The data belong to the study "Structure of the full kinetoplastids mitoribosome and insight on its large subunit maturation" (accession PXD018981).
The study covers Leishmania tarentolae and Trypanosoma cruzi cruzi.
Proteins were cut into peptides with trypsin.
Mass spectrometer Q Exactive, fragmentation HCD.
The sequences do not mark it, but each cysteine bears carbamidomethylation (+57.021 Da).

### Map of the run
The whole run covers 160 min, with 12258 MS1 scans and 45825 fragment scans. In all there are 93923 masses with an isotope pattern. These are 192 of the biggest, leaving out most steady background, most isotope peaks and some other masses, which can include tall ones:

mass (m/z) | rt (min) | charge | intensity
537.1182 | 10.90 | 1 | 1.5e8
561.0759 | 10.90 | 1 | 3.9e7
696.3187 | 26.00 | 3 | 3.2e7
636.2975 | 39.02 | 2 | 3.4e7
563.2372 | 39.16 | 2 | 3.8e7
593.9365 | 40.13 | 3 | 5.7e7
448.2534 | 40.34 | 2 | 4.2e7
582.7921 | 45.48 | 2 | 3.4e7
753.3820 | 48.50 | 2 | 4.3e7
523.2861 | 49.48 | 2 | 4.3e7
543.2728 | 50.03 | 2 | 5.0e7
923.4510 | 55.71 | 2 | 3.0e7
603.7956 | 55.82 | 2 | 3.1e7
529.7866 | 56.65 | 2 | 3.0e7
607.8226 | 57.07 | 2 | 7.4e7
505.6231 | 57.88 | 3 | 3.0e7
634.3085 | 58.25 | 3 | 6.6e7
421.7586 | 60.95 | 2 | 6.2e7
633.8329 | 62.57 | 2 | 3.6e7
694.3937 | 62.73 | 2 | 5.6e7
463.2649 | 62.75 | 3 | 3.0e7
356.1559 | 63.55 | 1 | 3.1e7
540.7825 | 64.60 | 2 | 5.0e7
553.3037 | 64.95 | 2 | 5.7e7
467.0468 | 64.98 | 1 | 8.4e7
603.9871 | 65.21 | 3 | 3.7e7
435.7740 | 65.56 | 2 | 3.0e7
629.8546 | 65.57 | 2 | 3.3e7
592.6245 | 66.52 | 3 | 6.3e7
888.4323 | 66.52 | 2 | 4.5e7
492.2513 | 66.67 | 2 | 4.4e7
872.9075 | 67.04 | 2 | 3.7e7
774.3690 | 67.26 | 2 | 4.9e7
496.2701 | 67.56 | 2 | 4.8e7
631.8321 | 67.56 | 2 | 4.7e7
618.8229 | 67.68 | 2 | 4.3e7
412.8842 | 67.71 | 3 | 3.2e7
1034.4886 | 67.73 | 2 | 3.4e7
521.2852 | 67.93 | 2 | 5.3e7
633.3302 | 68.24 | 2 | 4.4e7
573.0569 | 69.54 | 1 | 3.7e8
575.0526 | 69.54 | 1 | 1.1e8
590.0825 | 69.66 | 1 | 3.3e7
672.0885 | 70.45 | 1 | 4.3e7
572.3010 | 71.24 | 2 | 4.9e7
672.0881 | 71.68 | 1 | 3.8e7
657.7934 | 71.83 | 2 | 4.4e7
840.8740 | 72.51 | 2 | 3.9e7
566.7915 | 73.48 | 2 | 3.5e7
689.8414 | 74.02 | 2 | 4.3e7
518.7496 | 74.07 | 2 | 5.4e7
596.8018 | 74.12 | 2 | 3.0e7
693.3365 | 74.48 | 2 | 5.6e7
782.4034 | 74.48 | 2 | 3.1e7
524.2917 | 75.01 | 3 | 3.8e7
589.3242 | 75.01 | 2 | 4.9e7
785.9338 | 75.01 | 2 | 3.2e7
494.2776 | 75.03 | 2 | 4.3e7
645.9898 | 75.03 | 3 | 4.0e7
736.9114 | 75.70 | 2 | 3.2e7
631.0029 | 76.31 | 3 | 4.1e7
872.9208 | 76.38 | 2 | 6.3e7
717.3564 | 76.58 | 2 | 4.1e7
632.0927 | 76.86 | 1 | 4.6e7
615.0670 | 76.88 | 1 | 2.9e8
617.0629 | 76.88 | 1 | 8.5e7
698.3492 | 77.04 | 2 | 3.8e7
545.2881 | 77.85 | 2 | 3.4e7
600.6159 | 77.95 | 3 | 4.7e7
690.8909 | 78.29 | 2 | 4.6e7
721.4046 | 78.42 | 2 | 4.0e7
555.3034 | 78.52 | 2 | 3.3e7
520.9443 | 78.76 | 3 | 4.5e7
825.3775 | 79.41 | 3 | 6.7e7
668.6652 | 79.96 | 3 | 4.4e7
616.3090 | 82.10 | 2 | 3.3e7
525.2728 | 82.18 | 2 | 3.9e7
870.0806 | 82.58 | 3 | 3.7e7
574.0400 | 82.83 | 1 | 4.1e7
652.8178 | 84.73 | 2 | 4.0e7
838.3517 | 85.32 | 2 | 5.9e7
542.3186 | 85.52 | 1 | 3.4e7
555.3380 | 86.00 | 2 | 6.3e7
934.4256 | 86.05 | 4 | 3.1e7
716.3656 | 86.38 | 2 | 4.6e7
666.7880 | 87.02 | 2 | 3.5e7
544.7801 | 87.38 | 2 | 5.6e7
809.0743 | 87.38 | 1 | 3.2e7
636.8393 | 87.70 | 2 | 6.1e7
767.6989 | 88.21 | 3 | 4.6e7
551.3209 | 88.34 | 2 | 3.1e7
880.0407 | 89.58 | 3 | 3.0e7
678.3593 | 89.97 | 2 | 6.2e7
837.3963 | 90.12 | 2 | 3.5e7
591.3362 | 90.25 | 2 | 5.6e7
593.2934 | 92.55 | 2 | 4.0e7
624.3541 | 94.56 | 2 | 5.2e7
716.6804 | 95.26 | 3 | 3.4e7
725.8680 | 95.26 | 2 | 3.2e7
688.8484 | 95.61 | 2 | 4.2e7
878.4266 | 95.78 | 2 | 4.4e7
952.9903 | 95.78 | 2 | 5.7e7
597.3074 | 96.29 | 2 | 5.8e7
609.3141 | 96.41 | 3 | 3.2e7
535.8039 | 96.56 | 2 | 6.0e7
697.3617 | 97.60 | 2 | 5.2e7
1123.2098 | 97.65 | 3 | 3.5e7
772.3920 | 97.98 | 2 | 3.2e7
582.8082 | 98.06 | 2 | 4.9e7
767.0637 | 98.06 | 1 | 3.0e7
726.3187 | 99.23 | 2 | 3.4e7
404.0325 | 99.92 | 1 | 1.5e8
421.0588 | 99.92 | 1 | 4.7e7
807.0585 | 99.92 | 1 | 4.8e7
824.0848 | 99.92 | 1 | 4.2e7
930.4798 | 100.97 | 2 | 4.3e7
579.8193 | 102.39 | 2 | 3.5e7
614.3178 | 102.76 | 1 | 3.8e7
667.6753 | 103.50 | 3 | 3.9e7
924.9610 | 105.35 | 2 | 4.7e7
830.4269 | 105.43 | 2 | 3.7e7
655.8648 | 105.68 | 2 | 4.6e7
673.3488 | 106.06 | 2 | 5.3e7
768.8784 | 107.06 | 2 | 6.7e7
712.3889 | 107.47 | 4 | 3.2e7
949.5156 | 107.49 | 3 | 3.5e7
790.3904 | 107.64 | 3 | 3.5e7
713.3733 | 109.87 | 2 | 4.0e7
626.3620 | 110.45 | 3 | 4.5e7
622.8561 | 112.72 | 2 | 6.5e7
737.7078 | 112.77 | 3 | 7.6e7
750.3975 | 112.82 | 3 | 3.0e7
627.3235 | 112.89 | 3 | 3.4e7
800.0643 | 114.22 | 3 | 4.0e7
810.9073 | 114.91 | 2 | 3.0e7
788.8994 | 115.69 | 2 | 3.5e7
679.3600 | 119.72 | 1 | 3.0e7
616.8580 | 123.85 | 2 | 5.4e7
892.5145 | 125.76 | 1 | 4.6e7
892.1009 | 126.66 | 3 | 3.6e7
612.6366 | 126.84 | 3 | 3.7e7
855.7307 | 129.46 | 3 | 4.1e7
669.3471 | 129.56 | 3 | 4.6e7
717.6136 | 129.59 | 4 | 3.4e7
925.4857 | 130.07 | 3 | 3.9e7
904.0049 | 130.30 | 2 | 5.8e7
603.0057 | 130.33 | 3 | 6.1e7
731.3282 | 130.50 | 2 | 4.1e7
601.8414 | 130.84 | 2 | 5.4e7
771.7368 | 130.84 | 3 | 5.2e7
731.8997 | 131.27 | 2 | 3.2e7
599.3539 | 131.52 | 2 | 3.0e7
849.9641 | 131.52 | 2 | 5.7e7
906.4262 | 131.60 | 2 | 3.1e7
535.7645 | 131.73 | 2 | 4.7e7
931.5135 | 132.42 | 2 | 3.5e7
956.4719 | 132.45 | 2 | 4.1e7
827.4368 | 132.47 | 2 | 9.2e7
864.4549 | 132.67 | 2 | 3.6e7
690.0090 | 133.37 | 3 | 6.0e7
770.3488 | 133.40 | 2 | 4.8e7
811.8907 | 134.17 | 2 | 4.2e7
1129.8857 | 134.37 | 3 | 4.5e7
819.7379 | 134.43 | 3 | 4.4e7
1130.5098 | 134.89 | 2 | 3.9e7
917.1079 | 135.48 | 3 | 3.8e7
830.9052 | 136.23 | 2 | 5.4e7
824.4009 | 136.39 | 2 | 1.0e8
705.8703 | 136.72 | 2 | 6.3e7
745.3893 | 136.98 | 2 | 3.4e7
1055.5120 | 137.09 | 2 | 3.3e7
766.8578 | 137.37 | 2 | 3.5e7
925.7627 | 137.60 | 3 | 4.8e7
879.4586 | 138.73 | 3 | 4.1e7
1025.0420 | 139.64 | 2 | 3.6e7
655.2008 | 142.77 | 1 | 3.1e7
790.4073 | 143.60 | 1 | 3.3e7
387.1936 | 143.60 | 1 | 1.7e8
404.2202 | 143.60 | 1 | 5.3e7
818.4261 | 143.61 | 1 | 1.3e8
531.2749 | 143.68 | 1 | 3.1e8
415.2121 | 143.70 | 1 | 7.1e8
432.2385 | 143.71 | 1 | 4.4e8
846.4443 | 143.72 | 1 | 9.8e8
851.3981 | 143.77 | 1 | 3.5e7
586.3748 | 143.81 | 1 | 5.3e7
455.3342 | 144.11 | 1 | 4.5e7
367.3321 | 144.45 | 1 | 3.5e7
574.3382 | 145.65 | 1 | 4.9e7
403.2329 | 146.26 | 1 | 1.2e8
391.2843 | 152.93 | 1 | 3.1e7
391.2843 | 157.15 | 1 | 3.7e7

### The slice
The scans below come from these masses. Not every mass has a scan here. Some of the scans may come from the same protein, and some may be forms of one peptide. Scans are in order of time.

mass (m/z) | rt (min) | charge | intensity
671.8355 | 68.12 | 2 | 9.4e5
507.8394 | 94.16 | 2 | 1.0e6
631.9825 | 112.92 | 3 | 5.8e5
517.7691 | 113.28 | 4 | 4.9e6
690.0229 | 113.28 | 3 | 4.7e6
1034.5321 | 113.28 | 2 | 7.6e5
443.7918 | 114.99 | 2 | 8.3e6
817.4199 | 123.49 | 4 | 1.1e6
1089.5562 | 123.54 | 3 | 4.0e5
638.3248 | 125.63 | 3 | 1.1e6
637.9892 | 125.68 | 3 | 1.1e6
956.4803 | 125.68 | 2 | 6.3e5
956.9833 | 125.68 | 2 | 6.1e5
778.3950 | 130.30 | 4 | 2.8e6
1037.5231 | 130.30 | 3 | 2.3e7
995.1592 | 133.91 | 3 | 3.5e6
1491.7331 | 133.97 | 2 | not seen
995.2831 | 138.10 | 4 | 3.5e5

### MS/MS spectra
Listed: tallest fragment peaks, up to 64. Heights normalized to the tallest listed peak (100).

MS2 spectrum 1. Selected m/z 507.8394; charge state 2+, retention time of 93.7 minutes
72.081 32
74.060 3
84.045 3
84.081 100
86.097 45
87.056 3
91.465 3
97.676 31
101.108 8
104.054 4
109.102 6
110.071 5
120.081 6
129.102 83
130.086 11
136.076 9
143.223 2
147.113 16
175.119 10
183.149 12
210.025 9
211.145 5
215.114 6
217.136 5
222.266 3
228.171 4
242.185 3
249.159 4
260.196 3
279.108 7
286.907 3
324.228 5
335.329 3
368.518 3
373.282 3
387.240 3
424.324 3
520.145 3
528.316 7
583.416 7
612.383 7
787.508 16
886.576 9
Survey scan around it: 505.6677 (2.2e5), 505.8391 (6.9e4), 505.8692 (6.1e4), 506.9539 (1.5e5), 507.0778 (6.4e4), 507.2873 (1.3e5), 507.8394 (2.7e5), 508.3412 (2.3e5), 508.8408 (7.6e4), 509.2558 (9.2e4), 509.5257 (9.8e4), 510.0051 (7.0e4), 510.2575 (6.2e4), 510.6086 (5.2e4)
Shortlist:
  KVGFPILIK (99%)
Protein: Methylcrotonoyl-coa carboxylase biotinylated subunitprotein-like protein (LtaPh_3136200, A0A640KPA4)
Fragment assignments:
Imm-V 72.081
Imm-K-NH3 84.081
Imm-L/I 86.097
a1 101.108
Imm-F 120.081
y1-H2O 129.102
y1-NH3 130.086
y1 147.113
b2-NH3 211.145
b2 228.171
y2-H2O 242.185
y2 260.196
internal PIL 324.228
y3 373.282
y5 583.416
y7 787.508
y8 886.576

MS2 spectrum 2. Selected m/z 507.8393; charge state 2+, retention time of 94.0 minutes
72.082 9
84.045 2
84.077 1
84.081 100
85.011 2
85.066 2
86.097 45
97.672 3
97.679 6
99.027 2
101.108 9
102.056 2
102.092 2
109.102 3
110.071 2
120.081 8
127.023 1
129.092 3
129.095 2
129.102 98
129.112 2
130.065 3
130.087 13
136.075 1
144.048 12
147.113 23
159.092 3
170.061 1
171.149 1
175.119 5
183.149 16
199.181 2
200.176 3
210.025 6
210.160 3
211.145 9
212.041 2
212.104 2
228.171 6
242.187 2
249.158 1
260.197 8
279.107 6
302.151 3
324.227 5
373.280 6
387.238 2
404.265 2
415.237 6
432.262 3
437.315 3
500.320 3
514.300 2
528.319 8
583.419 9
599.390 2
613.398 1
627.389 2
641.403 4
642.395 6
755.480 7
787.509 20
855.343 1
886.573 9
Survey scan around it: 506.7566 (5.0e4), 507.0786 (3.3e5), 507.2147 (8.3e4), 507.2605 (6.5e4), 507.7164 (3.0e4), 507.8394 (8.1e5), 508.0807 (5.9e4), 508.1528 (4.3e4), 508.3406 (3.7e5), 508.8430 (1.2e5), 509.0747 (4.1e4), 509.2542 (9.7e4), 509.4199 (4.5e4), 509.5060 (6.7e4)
The same precursor as scan 1 and at about the same time. Recurring here: scan 1's b2, y1, y2, y3, y5, y7 and y8.
Shortlist:
  KVGFPILIK (99%)
Protein: Methylcrotonoyl-coa carboxylase biotinylated subunitprotein-like protein (LtaPh_3136200, A0A640KPA4)
Fragment assignments:
Imm-V 72.082
Imm-K-NH3 84.081
Imm-L/I 86.097
a1 101.108
Imm-F 120.081
y1-H2O 129.102
y1-NH3 130.087
y1 147.113
a2 200.176
b2-H2O 210.160
b2-NH3 211.145
b2 228.171
y2-H2O 242.187
y2 260.197
internal GFP 302.151
internal PIL 324.227
y3 373.280
a4 404.265
b4-NH3 415.237
b4 432.262
internal PILI 437.315
y5 583.419
b6 642.395
b7 755.480
y7 787.509
y8 886.573

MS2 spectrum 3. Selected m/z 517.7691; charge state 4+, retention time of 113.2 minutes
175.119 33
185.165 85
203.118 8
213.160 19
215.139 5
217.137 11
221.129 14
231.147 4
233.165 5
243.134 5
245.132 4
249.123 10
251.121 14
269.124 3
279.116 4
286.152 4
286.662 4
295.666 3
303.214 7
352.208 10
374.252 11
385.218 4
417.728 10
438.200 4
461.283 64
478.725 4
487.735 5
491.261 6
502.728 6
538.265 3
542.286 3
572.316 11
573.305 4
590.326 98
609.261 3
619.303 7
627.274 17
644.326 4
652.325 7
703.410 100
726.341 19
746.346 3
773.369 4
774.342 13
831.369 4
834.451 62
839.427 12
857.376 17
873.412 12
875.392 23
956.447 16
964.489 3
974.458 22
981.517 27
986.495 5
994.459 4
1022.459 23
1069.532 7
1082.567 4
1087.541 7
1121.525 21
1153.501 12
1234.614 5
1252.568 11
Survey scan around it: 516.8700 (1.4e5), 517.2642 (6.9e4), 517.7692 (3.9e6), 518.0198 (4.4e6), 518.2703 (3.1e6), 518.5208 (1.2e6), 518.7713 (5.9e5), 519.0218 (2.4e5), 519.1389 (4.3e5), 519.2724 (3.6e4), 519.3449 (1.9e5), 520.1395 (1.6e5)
Shortlist:
  IVERPEDFTFMLESAKR (99%)
Protein: Methylcrotonoyl-coa carboxylase biotinylated subunitprotein-like protein (LtaPh_3136200, A0A640KPA4)
Fragment assignments:
y1 175.119
a2 185.165
b2 213.160
internal LE-CO 215.139
internal ML-CO 217.137
internal FT-CO 221.129
y4^2 231.147
internal LE 243.134
internal ML 245.132
internal FT 249.123
internal FM-CO 251.121
internal FM 279.116
internal ER 286.152
y5-H2O^2 286.662
y5^2 295.666
y2 303.214
y6^2 352.208
y3 374.252
internal VER 385.218
y7^2 417.728
y4 461.283
y8^2 491.261
y5-H2O 572.316
y5 590.326
y15^3 619.303
y16^3 652.325
y6 703.410
y7 834.451
b7 839.427
y8-NH3 964.489
y8 981.517
b8 986.495
b9-H2O 1069.532
y9 1082.567
b9 1087.541
b10 1234.614

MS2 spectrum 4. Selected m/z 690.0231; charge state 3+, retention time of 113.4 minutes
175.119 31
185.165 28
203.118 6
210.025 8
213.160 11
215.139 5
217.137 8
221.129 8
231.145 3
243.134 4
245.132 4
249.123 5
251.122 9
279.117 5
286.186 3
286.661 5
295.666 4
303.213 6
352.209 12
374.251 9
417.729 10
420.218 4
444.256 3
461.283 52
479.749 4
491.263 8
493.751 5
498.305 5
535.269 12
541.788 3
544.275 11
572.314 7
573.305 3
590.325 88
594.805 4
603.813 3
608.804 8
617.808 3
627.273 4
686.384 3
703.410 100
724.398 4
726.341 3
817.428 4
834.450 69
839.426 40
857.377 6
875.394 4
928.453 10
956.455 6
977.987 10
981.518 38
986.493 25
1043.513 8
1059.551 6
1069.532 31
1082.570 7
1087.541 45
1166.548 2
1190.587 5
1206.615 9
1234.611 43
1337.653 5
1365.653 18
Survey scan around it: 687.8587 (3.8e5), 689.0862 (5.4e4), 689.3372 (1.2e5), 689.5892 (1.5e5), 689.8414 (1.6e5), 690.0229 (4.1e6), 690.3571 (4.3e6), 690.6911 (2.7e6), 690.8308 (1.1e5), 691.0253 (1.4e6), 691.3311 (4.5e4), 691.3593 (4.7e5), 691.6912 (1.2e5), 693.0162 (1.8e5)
The same neutral mass as scan 3, in a different charge state and at about the same time. Shared peaks include that scan's y5^2, y6, y6^2, y7, y7^2, y8, y8^2 and y9.
Shortlist:
  IVERPEDFTFMLESAKR (99%)
Protein: Methylcrotonoyl-coa carboxylase biotinylated subunitprotein-like protein (LtaPh_3136200, A0A640KPA4)
Fragment assignments:
y1 175.119
a2 185.165
b2 213.160
internal LE-CO 215.139
internal ML-CO 217.137
internal FT-CO 221.129
y4^2 231.145
internal LE 243.134
internal ML 245.132
internal FT 249.123
internal FM-CO 251.122
internal FM 279.117
y2-NH3 286.186
y5-H2O^2 286.661
y5^2 295.666
y2 303.213
y6^2 352.209
y3 374.251
y7^2 417.729
b7^2 420.218
y4-NH3 444.256
y4 461.283
y8^2 491.263
b8^2 493.751
b4 498.305
b9-H2O^2 535.269
y9^2 541.788
b9^2 544.275
y5-H2O 572.314
y5 590.325
b10-H2O^2 608.804
b10^2 617.808
y6-NH3 686.384
y6 703.410
b6 724.398
y7-NH3 817.428
y7 834.450
b7 839.426
y15^2 928.453
y16^2 977.987
y8 981.518
b8 986.493
a9 1059.551
b9-H2O 1069.532
y9 1082.570
b9 1087.541
a10 1206.615
b10 1234.611
a11 1337.653
b11 1365.653

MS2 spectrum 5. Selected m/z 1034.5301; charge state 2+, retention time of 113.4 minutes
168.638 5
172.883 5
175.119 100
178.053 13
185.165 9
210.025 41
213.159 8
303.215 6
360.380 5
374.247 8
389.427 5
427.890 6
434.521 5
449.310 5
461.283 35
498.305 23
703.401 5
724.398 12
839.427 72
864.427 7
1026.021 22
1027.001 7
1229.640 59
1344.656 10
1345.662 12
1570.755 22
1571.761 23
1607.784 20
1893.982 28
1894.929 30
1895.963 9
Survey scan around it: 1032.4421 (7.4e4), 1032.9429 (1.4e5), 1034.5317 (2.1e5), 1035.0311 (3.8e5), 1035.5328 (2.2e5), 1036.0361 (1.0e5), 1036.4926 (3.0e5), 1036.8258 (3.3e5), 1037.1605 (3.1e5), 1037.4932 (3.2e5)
The same neutral mass as scan 3, at another charge and at about the same time. Recurring here: scan 3's b2, b7, y1, y2, y3, y4 and y6.
Shortlist:
  IVERPEDFTFMLESAKR (99%)
Protein: Methylcrotonoyl-coa carboxylase biotinylated subunitprotein-like protein (LtaPh_3136200, A0A640KPA4)
Fragment assignments:
y1 175.119
a2 185.165
b2 213.159
y2 303.215
y3 374.247
y4 461.283
b4 498.305
y6 703.401
b6 724.398
b7 839.427
precursor-NH3^2 1026.021
y10 1229.640
y11 1344.656
y11 M+1 1345.662
y13 1570.755
y13 M+1 1571.761
b13 1607.784

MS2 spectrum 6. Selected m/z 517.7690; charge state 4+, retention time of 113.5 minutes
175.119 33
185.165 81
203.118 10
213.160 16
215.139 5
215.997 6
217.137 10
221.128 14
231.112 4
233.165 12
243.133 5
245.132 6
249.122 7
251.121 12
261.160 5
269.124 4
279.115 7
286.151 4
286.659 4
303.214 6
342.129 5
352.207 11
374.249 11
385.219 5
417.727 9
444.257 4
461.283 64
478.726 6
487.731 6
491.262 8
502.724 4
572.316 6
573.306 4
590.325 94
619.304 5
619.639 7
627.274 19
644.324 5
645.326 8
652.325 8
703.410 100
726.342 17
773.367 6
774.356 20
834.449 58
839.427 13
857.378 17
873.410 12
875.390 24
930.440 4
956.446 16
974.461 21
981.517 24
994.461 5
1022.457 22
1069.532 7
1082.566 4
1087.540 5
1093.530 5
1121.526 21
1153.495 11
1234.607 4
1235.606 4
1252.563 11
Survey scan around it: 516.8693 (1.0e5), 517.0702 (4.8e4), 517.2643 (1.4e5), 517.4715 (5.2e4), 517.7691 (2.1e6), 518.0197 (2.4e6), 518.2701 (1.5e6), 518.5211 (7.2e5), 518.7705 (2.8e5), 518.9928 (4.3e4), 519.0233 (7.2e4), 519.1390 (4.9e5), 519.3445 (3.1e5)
The same precursor as scan 3 and at about the same time. The peaks in common include scan 3's y6^2, y7, y7^2, y8, y8^2, y9, y15^3 and y16^3.
Shortlist:
  IVERPEDFTFMLESAKR (99%)
Protein: Methylcrotonoyl-coa carboxylase biotinylated subunitprotein-like protein (LtaPh_3136200, A0A640KPA4)
Fragment assignments:
y1 175.119
a2 185.165
b2 213.160
internal LE-CO 215.139
internal ML-CO 217.137
internal FT-CO 221.128
internal FT-H2O 231.112
internal LE 243.133
internal ML 245.132
internal FT 249.122
internal FM-CO 251.121
internal FM 279.115
internal ER 286.151
y5-H2O^2 286.659
y2 303.214
internal PED 342.129
y6^2 352.207
y3 374.249
internal VER 385.219
y7^2 417.727
y4-NH3 444.257
y4 461.283
y8^2 491.262
y5-H2O 572.316
y5 590.325
y15^3 619.304
y15^3 M+1 619.639
y16^3 652.325
y6 703.410
y7 834.449
b7 839.427
y8 981.517
b9-H2O 1069.532
y9 1082.566
b9 1087.540
b10 1234.607
b10 M+1 1235.606

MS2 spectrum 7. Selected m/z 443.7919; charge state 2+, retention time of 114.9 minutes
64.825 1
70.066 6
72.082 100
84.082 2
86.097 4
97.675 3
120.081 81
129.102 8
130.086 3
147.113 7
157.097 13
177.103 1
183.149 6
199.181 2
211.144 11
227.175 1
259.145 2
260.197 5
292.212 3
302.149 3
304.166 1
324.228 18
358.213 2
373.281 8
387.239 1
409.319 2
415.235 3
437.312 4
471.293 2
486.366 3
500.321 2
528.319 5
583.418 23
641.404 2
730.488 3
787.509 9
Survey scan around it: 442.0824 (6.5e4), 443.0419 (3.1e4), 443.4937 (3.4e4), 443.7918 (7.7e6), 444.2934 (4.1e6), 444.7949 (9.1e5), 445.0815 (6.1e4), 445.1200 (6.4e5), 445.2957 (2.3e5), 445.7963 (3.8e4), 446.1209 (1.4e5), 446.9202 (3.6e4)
Compared with scan 2, this peptide measures about 128.09 Da lighter. The peaks in common include scan 2's y1, y2, y3, y5 and y7. Moved by the same mass: that scan's b4 to 304.166 (b3 here).
Shortlist:
  VGFPILIK (99%)
Protein: Methylcrotonoyl-coa carboxylase biotinylated subunitprotein-like protein (LtaPh_3136200, A0A640KPA4)
Fragment assignments:
Imm-P 70.066
Imm-V 72.082
Imm-K-NH3 84.082
Imm-L/I 86.097
Imm-F 120.081
a2 129.102
y1-NH3 130.086
y1 147.113
b2 157.097
internal PI-CO 183.149
internal IL-CO 199.181
internal PI 211.144
internal IL 227.175
y2 260.197
y5^2 292.212
internal GFP 302.149
b3 304.166
internal PIL 324.228
internal FPI 358.213
y3 373.281
internal GFPI 415.235
internal PILI 437.312
y4 486.366
y5 583.418
y6 730.488
y7 787.509

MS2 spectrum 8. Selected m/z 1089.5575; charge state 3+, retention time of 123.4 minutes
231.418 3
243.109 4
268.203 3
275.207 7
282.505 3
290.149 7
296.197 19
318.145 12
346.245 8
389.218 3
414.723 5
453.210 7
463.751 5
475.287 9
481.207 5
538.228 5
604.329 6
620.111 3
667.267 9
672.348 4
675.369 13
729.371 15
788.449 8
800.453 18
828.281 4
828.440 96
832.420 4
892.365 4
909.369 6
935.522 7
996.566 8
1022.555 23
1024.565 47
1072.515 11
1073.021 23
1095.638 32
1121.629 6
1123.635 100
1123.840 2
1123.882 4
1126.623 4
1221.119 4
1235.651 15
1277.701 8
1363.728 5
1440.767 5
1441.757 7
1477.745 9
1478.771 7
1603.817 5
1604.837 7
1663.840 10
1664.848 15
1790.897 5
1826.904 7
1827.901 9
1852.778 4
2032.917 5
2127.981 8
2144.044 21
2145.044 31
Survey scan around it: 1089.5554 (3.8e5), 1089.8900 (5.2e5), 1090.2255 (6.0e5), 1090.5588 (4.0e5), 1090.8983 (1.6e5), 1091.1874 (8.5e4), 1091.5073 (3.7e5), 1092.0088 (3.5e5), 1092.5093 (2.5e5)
Shortlist:
  RIMEAAGVPVVPGYYGENQNVSFLAEEAKK (99%)
Protein: Methylcrotonoyl-coa carboxylase biotinylated subunitprotein-like protein (LtaPh_3136200, A0A640KPA4)
Fragment assignments:
internal NQ 243.109
y2 275.207
internal VPV 296.197
internal PGY 318.145
y3 346.245
b8^2 414.723
y4 475.287
internal PGYY 481.207
internal PGYYG 538.228
y5 604.329
b6 672.348
y6 675.369
b7 729.371
y7 788.449
b8 828.440
y15^2 832.420
y8 935.522
a10 996.566
y9 1022.555
b10 1024.565
y19^2 1072.515
y19^2 M+1 1073.021
a11 1095.638
y10 1121.629
b11 1123.635
y11 1235.651
b13 1277.701
y12 1363.728
b14 1440.767
y13 1477.745
b15 1603.817
y15 1663.840
y15 M+1 1664.848
y16 1826.904
y16 M+1 1827.901
y19 2144.044
y19 M+1 2145.044

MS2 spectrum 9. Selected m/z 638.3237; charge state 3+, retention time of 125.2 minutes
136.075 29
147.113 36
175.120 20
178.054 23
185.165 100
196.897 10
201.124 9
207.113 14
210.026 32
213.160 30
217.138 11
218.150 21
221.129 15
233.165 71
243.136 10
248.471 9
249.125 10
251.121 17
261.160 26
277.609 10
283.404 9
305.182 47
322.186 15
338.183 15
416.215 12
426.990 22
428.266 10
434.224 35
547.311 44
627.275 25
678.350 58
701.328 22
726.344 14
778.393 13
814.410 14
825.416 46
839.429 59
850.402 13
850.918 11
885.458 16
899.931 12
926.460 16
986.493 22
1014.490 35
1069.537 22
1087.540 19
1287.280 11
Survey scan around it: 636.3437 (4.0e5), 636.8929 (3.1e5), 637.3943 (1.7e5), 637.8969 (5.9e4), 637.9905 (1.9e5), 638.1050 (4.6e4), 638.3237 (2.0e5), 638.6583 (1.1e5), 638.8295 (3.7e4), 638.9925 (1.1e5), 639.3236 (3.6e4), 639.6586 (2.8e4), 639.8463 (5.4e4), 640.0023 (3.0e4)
Shortlist:
  IVERPEDFTFMLESAK as its M+1 isotope (99%)
Protein: Methylcrotonoyl-coa carboxylase biotinylated subunitprotein-like protein (LtaPh_3136200, A0A640KPA4)
Fragment assignments:
y1 147.113
a2 185.165
y2-NH3 201.124
b2 213.160
y2 218.150
internal FT-CO 221.129
internal LE 243.136
internal FT 249.125
y3 305.182
y4-H2O 416.215
y4 434.224
y5 547.311
y6 678.350
y7 825.416
b7 839.429
y14^2 850.402
y15^2 899.931
y8 926.460
b8 986.493
b9-H2O 1069.537
b9 1087.540

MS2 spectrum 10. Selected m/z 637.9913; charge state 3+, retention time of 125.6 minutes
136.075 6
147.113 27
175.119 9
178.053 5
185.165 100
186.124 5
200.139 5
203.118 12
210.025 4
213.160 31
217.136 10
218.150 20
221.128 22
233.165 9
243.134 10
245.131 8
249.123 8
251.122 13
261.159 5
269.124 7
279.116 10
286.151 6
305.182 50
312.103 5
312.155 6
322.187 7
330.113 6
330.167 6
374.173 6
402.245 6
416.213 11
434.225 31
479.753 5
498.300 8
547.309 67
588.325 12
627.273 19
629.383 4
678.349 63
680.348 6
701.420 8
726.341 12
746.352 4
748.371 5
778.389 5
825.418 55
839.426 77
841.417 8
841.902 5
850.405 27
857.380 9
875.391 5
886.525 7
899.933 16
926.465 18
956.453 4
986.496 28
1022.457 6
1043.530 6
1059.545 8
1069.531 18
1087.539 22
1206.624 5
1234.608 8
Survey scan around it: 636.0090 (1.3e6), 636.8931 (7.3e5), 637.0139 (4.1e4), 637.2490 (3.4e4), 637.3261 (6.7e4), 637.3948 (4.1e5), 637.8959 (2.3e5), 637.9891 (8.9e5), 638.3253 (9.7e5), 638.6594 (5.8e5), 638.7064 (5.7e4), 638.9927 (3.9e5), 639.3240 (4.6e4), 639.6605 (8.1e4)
Against scan 5, the neutral mass is about 156.09 Da lighter. The peaks in common include scan 5's b2, b4 and b7. Shifted by that mass: that scan's y3 to 218.150 (y2 here), y4 to 305.182 (y3 here), y6 to 547.309 (y5 here).
Shortlist:
  IVERPEDFTFMLESAK (99%)
Protein: Methylcrotonoyl-coa carboxylase biotinylated subunitprotein-like protein (LtaPh_3136200, A0A640KPA4)
Fragment assignments:
y1 147.113
a2 185.165
y2-H2O 200.139
b2 213.160
internal ML-CO 217.136
y2 218.150
internal FT-CO 221.128
internal LE 243.134
internal ML 245.131
internal FT 249.123
internal FM-CO 251.122
internal FM 279.116
internal ER 286.151
y3 305.182
internal LES-H2O 312.155
internal LES 330.167
internal MLE 374.173
y4-H2O 416.213
y4 434.225
b4 498.300
y5 547.309
y6 678.349
y7 825.418
b7 839.426
y14^2 850.405
y15^2 899.933
y8 926.465
b8 986.496
a9 1059.545
b9-H2O 1069.531
b9 1087.539
b10 1234.608

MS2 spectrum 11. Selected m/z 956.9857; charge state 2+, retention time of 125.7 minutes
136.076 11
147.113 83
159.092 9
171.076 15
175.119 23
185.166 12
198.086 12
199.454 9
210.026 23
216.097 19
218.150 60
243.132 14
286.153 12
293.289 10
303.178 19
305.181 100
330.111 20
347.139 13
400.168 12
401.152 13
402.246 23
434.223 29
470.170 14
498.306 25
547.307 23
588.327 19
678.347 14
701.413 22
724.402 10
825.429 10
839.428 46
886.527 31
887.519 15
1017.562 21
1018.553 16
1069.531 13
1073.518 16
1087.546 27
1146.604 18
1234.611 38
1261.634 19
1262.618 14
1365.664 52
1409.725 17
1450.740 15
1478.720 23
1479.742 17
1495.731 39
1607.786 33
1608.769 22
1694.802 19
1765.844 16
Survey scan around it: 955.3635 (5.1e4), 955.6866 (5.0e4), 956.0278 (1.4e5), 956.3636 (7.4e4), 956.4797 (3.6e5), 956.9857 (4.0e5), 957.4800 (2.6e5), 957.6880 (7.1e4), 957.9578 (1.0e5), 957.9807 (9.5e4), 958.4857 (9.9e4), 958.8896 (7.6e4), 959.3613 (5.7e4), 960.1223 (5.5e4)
Shortlist:
  IVERPEDFTFMLESAK as its M+1 isotope (99%)
Protein: Methylcrotonoyl-coa carboxylase biotinylated subunitprotein-like protein (LtaPh_3136200, A0A640KPA4)
Fragment assignments:
y1 147.113
a2 185.166
y2 218.150
internal LE 243.132
internal ER 286.153
y3 305.181
y4 434.223
b4 498.306
y5 547.307
y6 678.347
b6 724.402
y7 825.429
b7 839.428
b9-H2O 1069.531
y9 1073.518
b9 1087.546
b10 1234.611
b11 1365.664
a12 1450.740
b12 1478.720
b13 1607.786
b14 1694.802
b15 1765.844

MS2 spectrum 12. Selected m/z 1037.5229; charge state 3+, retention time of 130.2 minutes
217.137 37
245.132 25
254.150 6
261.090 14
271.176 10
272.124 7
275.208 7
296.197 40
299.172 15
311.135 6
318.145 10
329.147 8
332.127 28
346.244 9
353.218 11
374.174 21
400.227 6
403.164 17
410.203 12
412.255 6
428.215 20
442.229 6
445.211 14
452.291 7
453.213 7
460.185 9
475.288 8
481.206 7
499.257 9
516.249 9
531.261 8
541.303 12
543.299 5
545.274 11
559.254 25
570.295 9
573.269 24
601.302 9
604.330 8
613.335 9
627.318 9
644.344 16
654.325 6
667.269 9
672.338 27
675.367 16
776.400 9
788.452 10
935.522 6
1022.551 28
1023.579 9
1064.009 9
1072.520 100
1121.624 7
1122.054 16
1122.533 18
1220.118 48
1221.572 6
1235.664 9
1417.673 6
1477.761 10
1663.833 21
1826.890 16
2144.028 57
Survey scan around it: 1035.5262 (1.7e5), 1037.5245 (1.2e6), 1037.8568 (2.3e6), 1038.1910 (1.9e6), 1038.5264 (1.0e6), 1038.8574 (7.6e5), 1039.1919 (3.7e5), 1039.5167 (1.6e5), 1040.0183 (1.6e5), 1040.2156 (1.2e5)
Compared with scan 8, this peptide measures about 156.10 Da lighter. Recurring here: scan 8's y8, y9, y11, y13, y15, y16, y19 and y19^2. Moved by the same mass: that scan's b6 to 516.249 (b5 here), b7 to 573.269 (b6 here), b8 to 672.338 (b7 here).
Shortlist:
  IMEAAGVPVVPGYYGENQNVSFLAEEAKK (99%)
Protein: Methylcrotonoyl-coa carboxylase biotinylated subunitprotein-like protein (LtaPh_3136200, A0A640KPA4)
Fragment assignments:
a2 217.137
b2 245.132
internal GVP 254.150
internal ME 261.090
internal EAA 272.124
y2 275.208
internal VPV 296.197
internal AAGV 299.172
internal PGY 318.145
internal EAAG 329.147
internal MEA 332.127
y3 346.244
internal GVPV 353.218
b3 374.174
internal MEAA 403.164
b4 445.211
y4 475.288
internal PGYY 481.206
b5 516.249
a6 545.274
b6 573.269
y5 604.330
internal PVVPGY 613.335
a7 644.344
b7-H2O 654.325
internal PGYYGE 667.269
b7 672.338
y6 675.367
y7 788.452
y8 935.522
y9 1022.551
y19-NH3^2 1064.009
y19^2 1072.520
y20^2 1122.054
y22^2 1220.118
y11 1235.664
y13 1477.761
y15 1663.833
y16 1826.890
y19 2144.028

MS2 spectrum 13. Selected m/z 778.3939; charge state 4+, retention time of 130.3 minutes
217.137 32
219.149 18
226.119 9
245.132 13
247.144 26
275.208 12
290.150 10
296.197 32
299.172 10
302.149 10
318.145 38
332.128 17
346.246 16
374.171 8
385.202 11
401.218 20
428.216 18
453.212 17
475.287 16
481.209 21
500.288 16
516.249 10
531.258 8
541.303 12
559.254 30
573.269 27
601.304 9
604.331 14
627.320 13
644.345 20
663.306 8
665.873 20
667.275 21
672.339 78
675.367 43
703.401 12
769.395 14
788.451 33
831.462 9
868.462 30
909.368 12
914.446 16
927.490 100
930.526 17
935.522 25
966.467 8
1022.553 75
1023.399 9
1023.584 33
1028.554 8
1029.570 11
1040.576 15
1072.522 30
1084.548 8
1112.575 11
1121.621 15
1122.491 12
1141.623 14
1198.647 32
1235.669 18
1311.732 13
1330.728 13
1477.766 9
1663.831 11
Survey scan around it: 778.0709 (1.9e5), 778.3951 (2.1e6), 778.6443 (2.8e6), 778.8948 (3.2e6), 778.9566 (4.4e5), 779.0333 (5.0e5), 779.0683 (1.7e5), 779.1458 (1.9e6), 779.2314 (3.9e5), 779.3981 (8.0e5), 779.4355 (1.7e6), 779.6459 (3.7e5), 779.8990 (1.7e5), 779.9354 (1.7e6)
Same neutral mass as scan 12, in a different charge state and at about the same time. Recurring here: that scan's y6, y7, y8, y9, y11, y13, y15 and y19^2.
Shortlist:
  IMEAAGVPVVPGYYGENQNVSFLAEEAKK (99%)
Protein: Methylcrotonoyl-coa carboxylase biotinylated subunitprotein-like protein (LtaPh_3136200, A0A640KPA4)
Fragment assignments:
a2 217.137
b2 245.132
y2 275.208
internal VPV 296.197
internal AAGV 299.172
internal PGY 318.145
internal MEA 332.128
y3 346.246
b3 374.171
y4 475.287
internal PGYY 481.209
b5 516.249
b6 573.269
y5 604.331
a7 644.345
internal PGYYGE 667.275
b7 672.339
y6 675.367
b8 769.395
y7 788.451
b9 868.462
y8 935.522
y9 1022.553
y19^2 1072.522
y11 1235.669
y13 1477.766
y15 1663.831

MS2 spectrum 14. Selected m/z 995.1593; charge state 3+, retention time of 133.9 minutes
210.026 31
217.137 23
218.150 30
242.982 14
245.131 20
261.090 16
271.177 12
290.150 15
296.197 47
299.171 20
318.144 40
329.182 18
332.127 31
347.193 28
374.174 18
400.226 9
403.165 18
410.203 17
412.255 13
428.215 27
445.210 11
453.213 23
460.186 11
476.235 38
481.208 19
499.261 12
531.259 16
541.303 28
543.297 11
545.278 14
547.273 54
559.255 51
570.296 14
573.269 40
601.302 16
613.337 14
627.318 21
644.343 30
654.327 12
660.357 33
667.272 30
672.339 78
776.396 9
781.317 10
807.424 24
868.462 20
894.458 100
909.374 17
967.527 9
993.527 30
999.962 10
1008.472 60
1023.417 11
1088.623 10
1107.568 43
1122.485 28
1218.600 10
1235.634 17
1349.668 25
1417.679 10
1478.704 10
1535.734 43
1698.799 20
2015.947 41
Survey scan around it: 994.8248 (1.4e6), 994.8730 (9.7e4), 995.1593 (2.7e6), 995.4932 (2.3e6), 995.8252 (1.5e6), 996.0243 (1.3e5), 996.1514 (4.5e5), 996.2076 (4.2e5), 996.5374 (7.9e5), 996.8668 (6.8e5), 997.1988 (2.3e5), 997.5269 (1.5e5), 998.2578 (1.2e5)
Shortlist:
  IMEAAGVPVVPGYYGENQNVSFLAEEAK as its M+1 isotope (99%)
Protein: Methylcrotonoyl-coa carboxylase biotinylated subunitprotein-like protein (LtaPh_3136200, A0A640KPA4)
Fragment assignments:
a2 217.137
y2 218.150
b2 245.131
internal ME 261.090
internal VPV 296.197
internal AAGV 299.171
internal PGY 318.144
y3-H2O 329.182
internal MEA 332.127
y3 347.193
b3 374.174
internal MEAA 403.165
b4 445.210
y4 476.235
internal PGYY 481.208
y10-H2O^2 545.278
y5 547.273
b6 573.269
internal PVVPGY 613.337
a7 644.343
b7-H2O 654.327
y6 660.357
internal PGYYGE 667.272
b7 672.339
y7 807.424
b9 868.462
y8 894.458
b10 967.527
y9 993.527
y18-NH3^2 999.962
y18^2 1008.472
y10 1107.568
y11-NH3 1218.600
y11 1235.634
y12 1349.668
y13 1478.704
y14 1535.734
y15 1698.799
y18 2015.947

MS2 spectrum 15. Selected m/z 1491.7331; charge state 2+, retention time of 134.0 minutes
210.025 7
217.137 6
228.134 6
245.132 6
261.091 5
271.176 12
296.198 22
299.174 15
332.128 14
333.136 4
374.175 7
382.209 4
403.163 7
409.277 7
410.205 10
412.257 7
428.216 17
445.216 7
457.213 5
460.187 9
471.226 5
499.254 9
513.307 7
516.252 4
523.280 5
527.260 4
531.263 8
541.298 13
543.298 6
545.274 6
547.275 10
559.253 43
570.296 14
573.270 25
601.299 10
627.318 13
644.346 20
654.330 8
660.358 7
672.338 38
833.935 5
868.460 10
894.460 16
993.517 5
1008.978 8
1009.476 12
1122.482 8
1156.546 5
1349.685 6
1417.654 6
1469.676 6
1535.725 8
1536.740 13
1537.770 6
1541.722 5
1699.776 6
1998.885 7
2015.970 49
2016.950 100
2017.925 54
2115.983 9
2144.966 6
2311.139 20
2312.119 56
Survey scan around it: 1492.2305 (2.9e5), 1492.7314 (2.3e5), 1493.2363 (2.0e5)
Against scan 13, this peptide measures about 128.09 Da lighter. Shared peaks include scan 13's b2, b3, b5, b6, b7 and b9. Shifted by that mass: that scan's y6 to 547.275 (y5 here), y7 to 660.358 (y6 here), y9 to 894.460 (y8 here), y13 to 1349.685 (y12 here), y15 to 1535.725 (y14 here).
Shortlist:
  IMEAAGVPVVPGYYGENQNVSFLAEEAK (99%)
Protein: Methylcrotonoyl-coa carboxylase biotinylated subunitprotein-like protein (LtaPh_3136200, A0A640KPA4)
Fragment assignments:
a2 217.137
internal AGV 228.134
b2 245.132
internal VPV 296.198
internal AAGV 299.174
internal MEA 332.128
b3 374.175
internal MEAA 403.163
b4 445.216
b5 516.252
a6 545.274
y5 547.275
b6 573.270
a7 644.346
b7-H2O 654.330
y6 660.358
b7 672.338
b9 868.460
y8 894.460
y9 993.517
y12 1349.685
y14 1535.725
y14 M+1 1536.740
y18-NH3 1998.885
y18 2015.970
y21 2311.139

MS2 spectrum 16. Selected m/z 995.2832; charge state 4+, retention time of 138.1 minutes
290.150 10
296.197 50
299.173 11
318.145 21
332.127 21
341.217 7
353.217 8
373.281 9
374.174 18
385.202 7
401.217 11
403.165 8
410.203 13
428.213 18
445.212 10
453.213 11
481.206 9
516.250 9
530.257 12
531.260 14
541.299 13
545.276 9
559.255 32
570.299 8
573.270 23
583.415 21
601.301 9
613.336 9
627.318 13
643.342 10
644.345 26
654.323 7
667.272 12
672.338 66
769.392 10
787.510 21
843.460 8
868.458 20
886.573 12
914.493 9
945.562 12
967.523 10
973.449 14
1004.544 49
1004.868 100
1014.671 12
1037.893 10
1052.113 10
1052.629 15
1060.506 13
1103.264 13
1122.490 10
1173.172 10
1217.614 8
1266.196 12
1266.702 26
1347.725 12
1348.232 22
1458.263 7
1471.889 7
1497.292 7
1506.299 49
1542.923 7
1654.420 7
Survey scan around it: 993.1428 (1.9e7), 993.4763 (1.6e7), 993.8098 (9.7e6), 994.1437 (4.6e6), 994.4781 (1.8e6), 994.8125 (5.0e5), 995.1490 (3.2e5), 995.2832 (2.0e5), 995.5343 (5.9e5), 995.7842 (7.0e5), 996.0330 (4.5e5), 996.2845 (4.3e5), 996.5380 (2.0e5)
Compared with scan 12, this peptide measures about 867.56 Da heavier. Recurring here: that scan's b3, b4, b5, b6 and b7. Shifted by that mass, divided by the ion's charge: that scan's y5 to 1471.889 (y13 here), y6 to 1542.923 (y14 here), y19^2 to 1506.299 (y27^2 here).
Shortlist:
  IMEAAGVPVVPGYYGENQNVSFLAEEAKKVGFPILIK (99%)
Protein: Methylcrotonoyl-coa carboxylase biotinylated subunitprotein-like protein (LtaPh_3136200, A0A640KPA4)
Fragment assignments:
internal VPV 296.197
internal AAGV 299.173
internal PGY 318.145
internal MEA 332.127
internal GVPV 353.217
y3 373.281
b3 374.174
internal VGFP 401.217
internal MEAA 403.165
b4 445.212
internal PGYY 481.206
b5 516.250
a6 545.276
b6 573.270
y5 583.415
internal PVVPGY 613.336
a7 644.345
b7-H2O 654.323
internal PGYYGE 667.272
b7 672.338
b8 769.392
y7 787.510
b9 868.458
y8 886.573
y17^2 945.562
b10 967.523
y27^3 1004.544
y9 1014.671
y19^2 1052.113
y21^2 1173.172
y23^2 1266.196
y23^2 M+1 1266.702
y24^2 1347.725
y24^2 M+1 1348.232
y13 1471.889
y27-H2O^2 1497.292
y27^2 1506.299
y14 1542.923

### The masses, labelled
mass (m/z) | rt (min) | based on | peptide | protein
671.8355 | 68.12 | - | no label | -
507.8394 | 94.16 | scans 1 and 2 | KVGFPILIK | Methylcrotonoyl-coa carboxylase biotinylated subunitprotein-like protein (A0A640KPA4)
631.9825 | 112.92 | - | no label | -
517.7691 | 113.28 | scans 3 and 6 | IVERPEDFTFMLESAKR | Methylcrotonoyl-coa carboxylase biotinylated subunitprotein-like protein (A0A640KPA4)
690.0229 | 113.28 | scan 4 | IVERPEDFTFMLESAKR | Methylcrotonoyl-coa carboxylase biotinylated subunitprotein-like protein (A0A640KPA4)
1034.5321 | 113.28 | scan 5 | IVERPEDFTFMLESAKR | Methylcrotonoyl-coa carboxylase biotinylated subunitprotein-like protein (A0A640KPA4)
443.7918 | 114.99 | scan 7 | VGFPILIK | Methylcrotonoyl-coa carboxylase biotinylated subunitprotein-like protein (A0A640KPA4)
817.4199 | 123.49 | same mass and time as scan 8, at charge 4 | RIMEAAGVPVVPGYYGENQNVSFLAEEAKK | Methylcrotonoyl-coa carboxylase biotinylated subunitprotein-like protein (A0A640KPA4)
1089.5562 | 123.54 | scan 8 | RIMEAAGVPVVPGYYGENQNVSFLAEEAKK | Methylcrotonoyl-coa carboxylase biotinylated subunitprotein-like protein (A0A640KPA4)
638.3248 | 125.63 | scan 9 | IVERPEDFTFMLESAK as its M+1 isotope | Methylcrotonoyl-coa carboxylase biotinylated subunitprotein-like protein (A0A640KPA4)
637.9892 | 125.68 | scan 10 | IVERPEDFTFMLESAK | Methylcrotonoyl-coa carboxylase biotinylated subunitprotein-like protein (A0A640KPA4)
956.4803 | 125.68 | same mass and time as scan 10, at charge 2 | IVERPEDFTFMLESAK | Methylcrotonoyl-coa carboxylase biotinylated subunitprotein-like protein (A0A640KPA4)
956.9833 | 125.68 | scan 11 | IVERPEDFTFMLESAK as its M+1 isotope | Methylcrotonoyl-coa carboxylase biotinylated subunitprotein-like protein (A0A640KPA4)
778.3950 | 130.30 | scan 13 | IMEAAGVPVVPGYYGENQNVSFLAEEAKK | Methylcrotonoyl-coa carboxylase biotinylated subunitprotein-like protein (A0A640KPA4)
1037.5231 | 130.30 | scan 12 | IMEAAGVPVVPGYYGENQNVSFLAEEAKK | Methylcrotonoyl-coa carboxylase biotinylated subunitprotein-like protein (A0A640KPA4)
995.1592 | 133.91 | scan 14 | IMEAAGVPVVPGYYGENQNVSFLAEEAK as its M+1 isotope | Methylcrotonoyl-coa carboxylase biotinylated subunitprotein-like protein (A0A640KPA4)
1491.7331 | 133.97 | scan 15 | IMEAAGVPVVPGYYGENQNVSFLAEEAK | Methylcrotonoyl-coa carboxylase biotinylated subunitprotein-like protein (A0A640KPA4)
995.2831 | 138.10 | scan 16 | IMEAAGVPVVPGYYGENQNVSFLAEEAKKVGFPILIK | Methylcrotonoyl-coa carboxylase biotinylated subunitprotein-like protein (A0A640KPA4)

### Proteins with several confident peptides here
- Scans 1, 2, 3, 4, 5, 6, 7, 8, 9, 10, 11, 12, 13, 14, 15 and 16: 8 peptides of Methylcrotonoyl-coa carboxylase biotinylated subunitprotein-like protein (LtaPh_3136200, A0A640KPA4). These scans cover residues 177-214 and 226-242 of its 732 residues.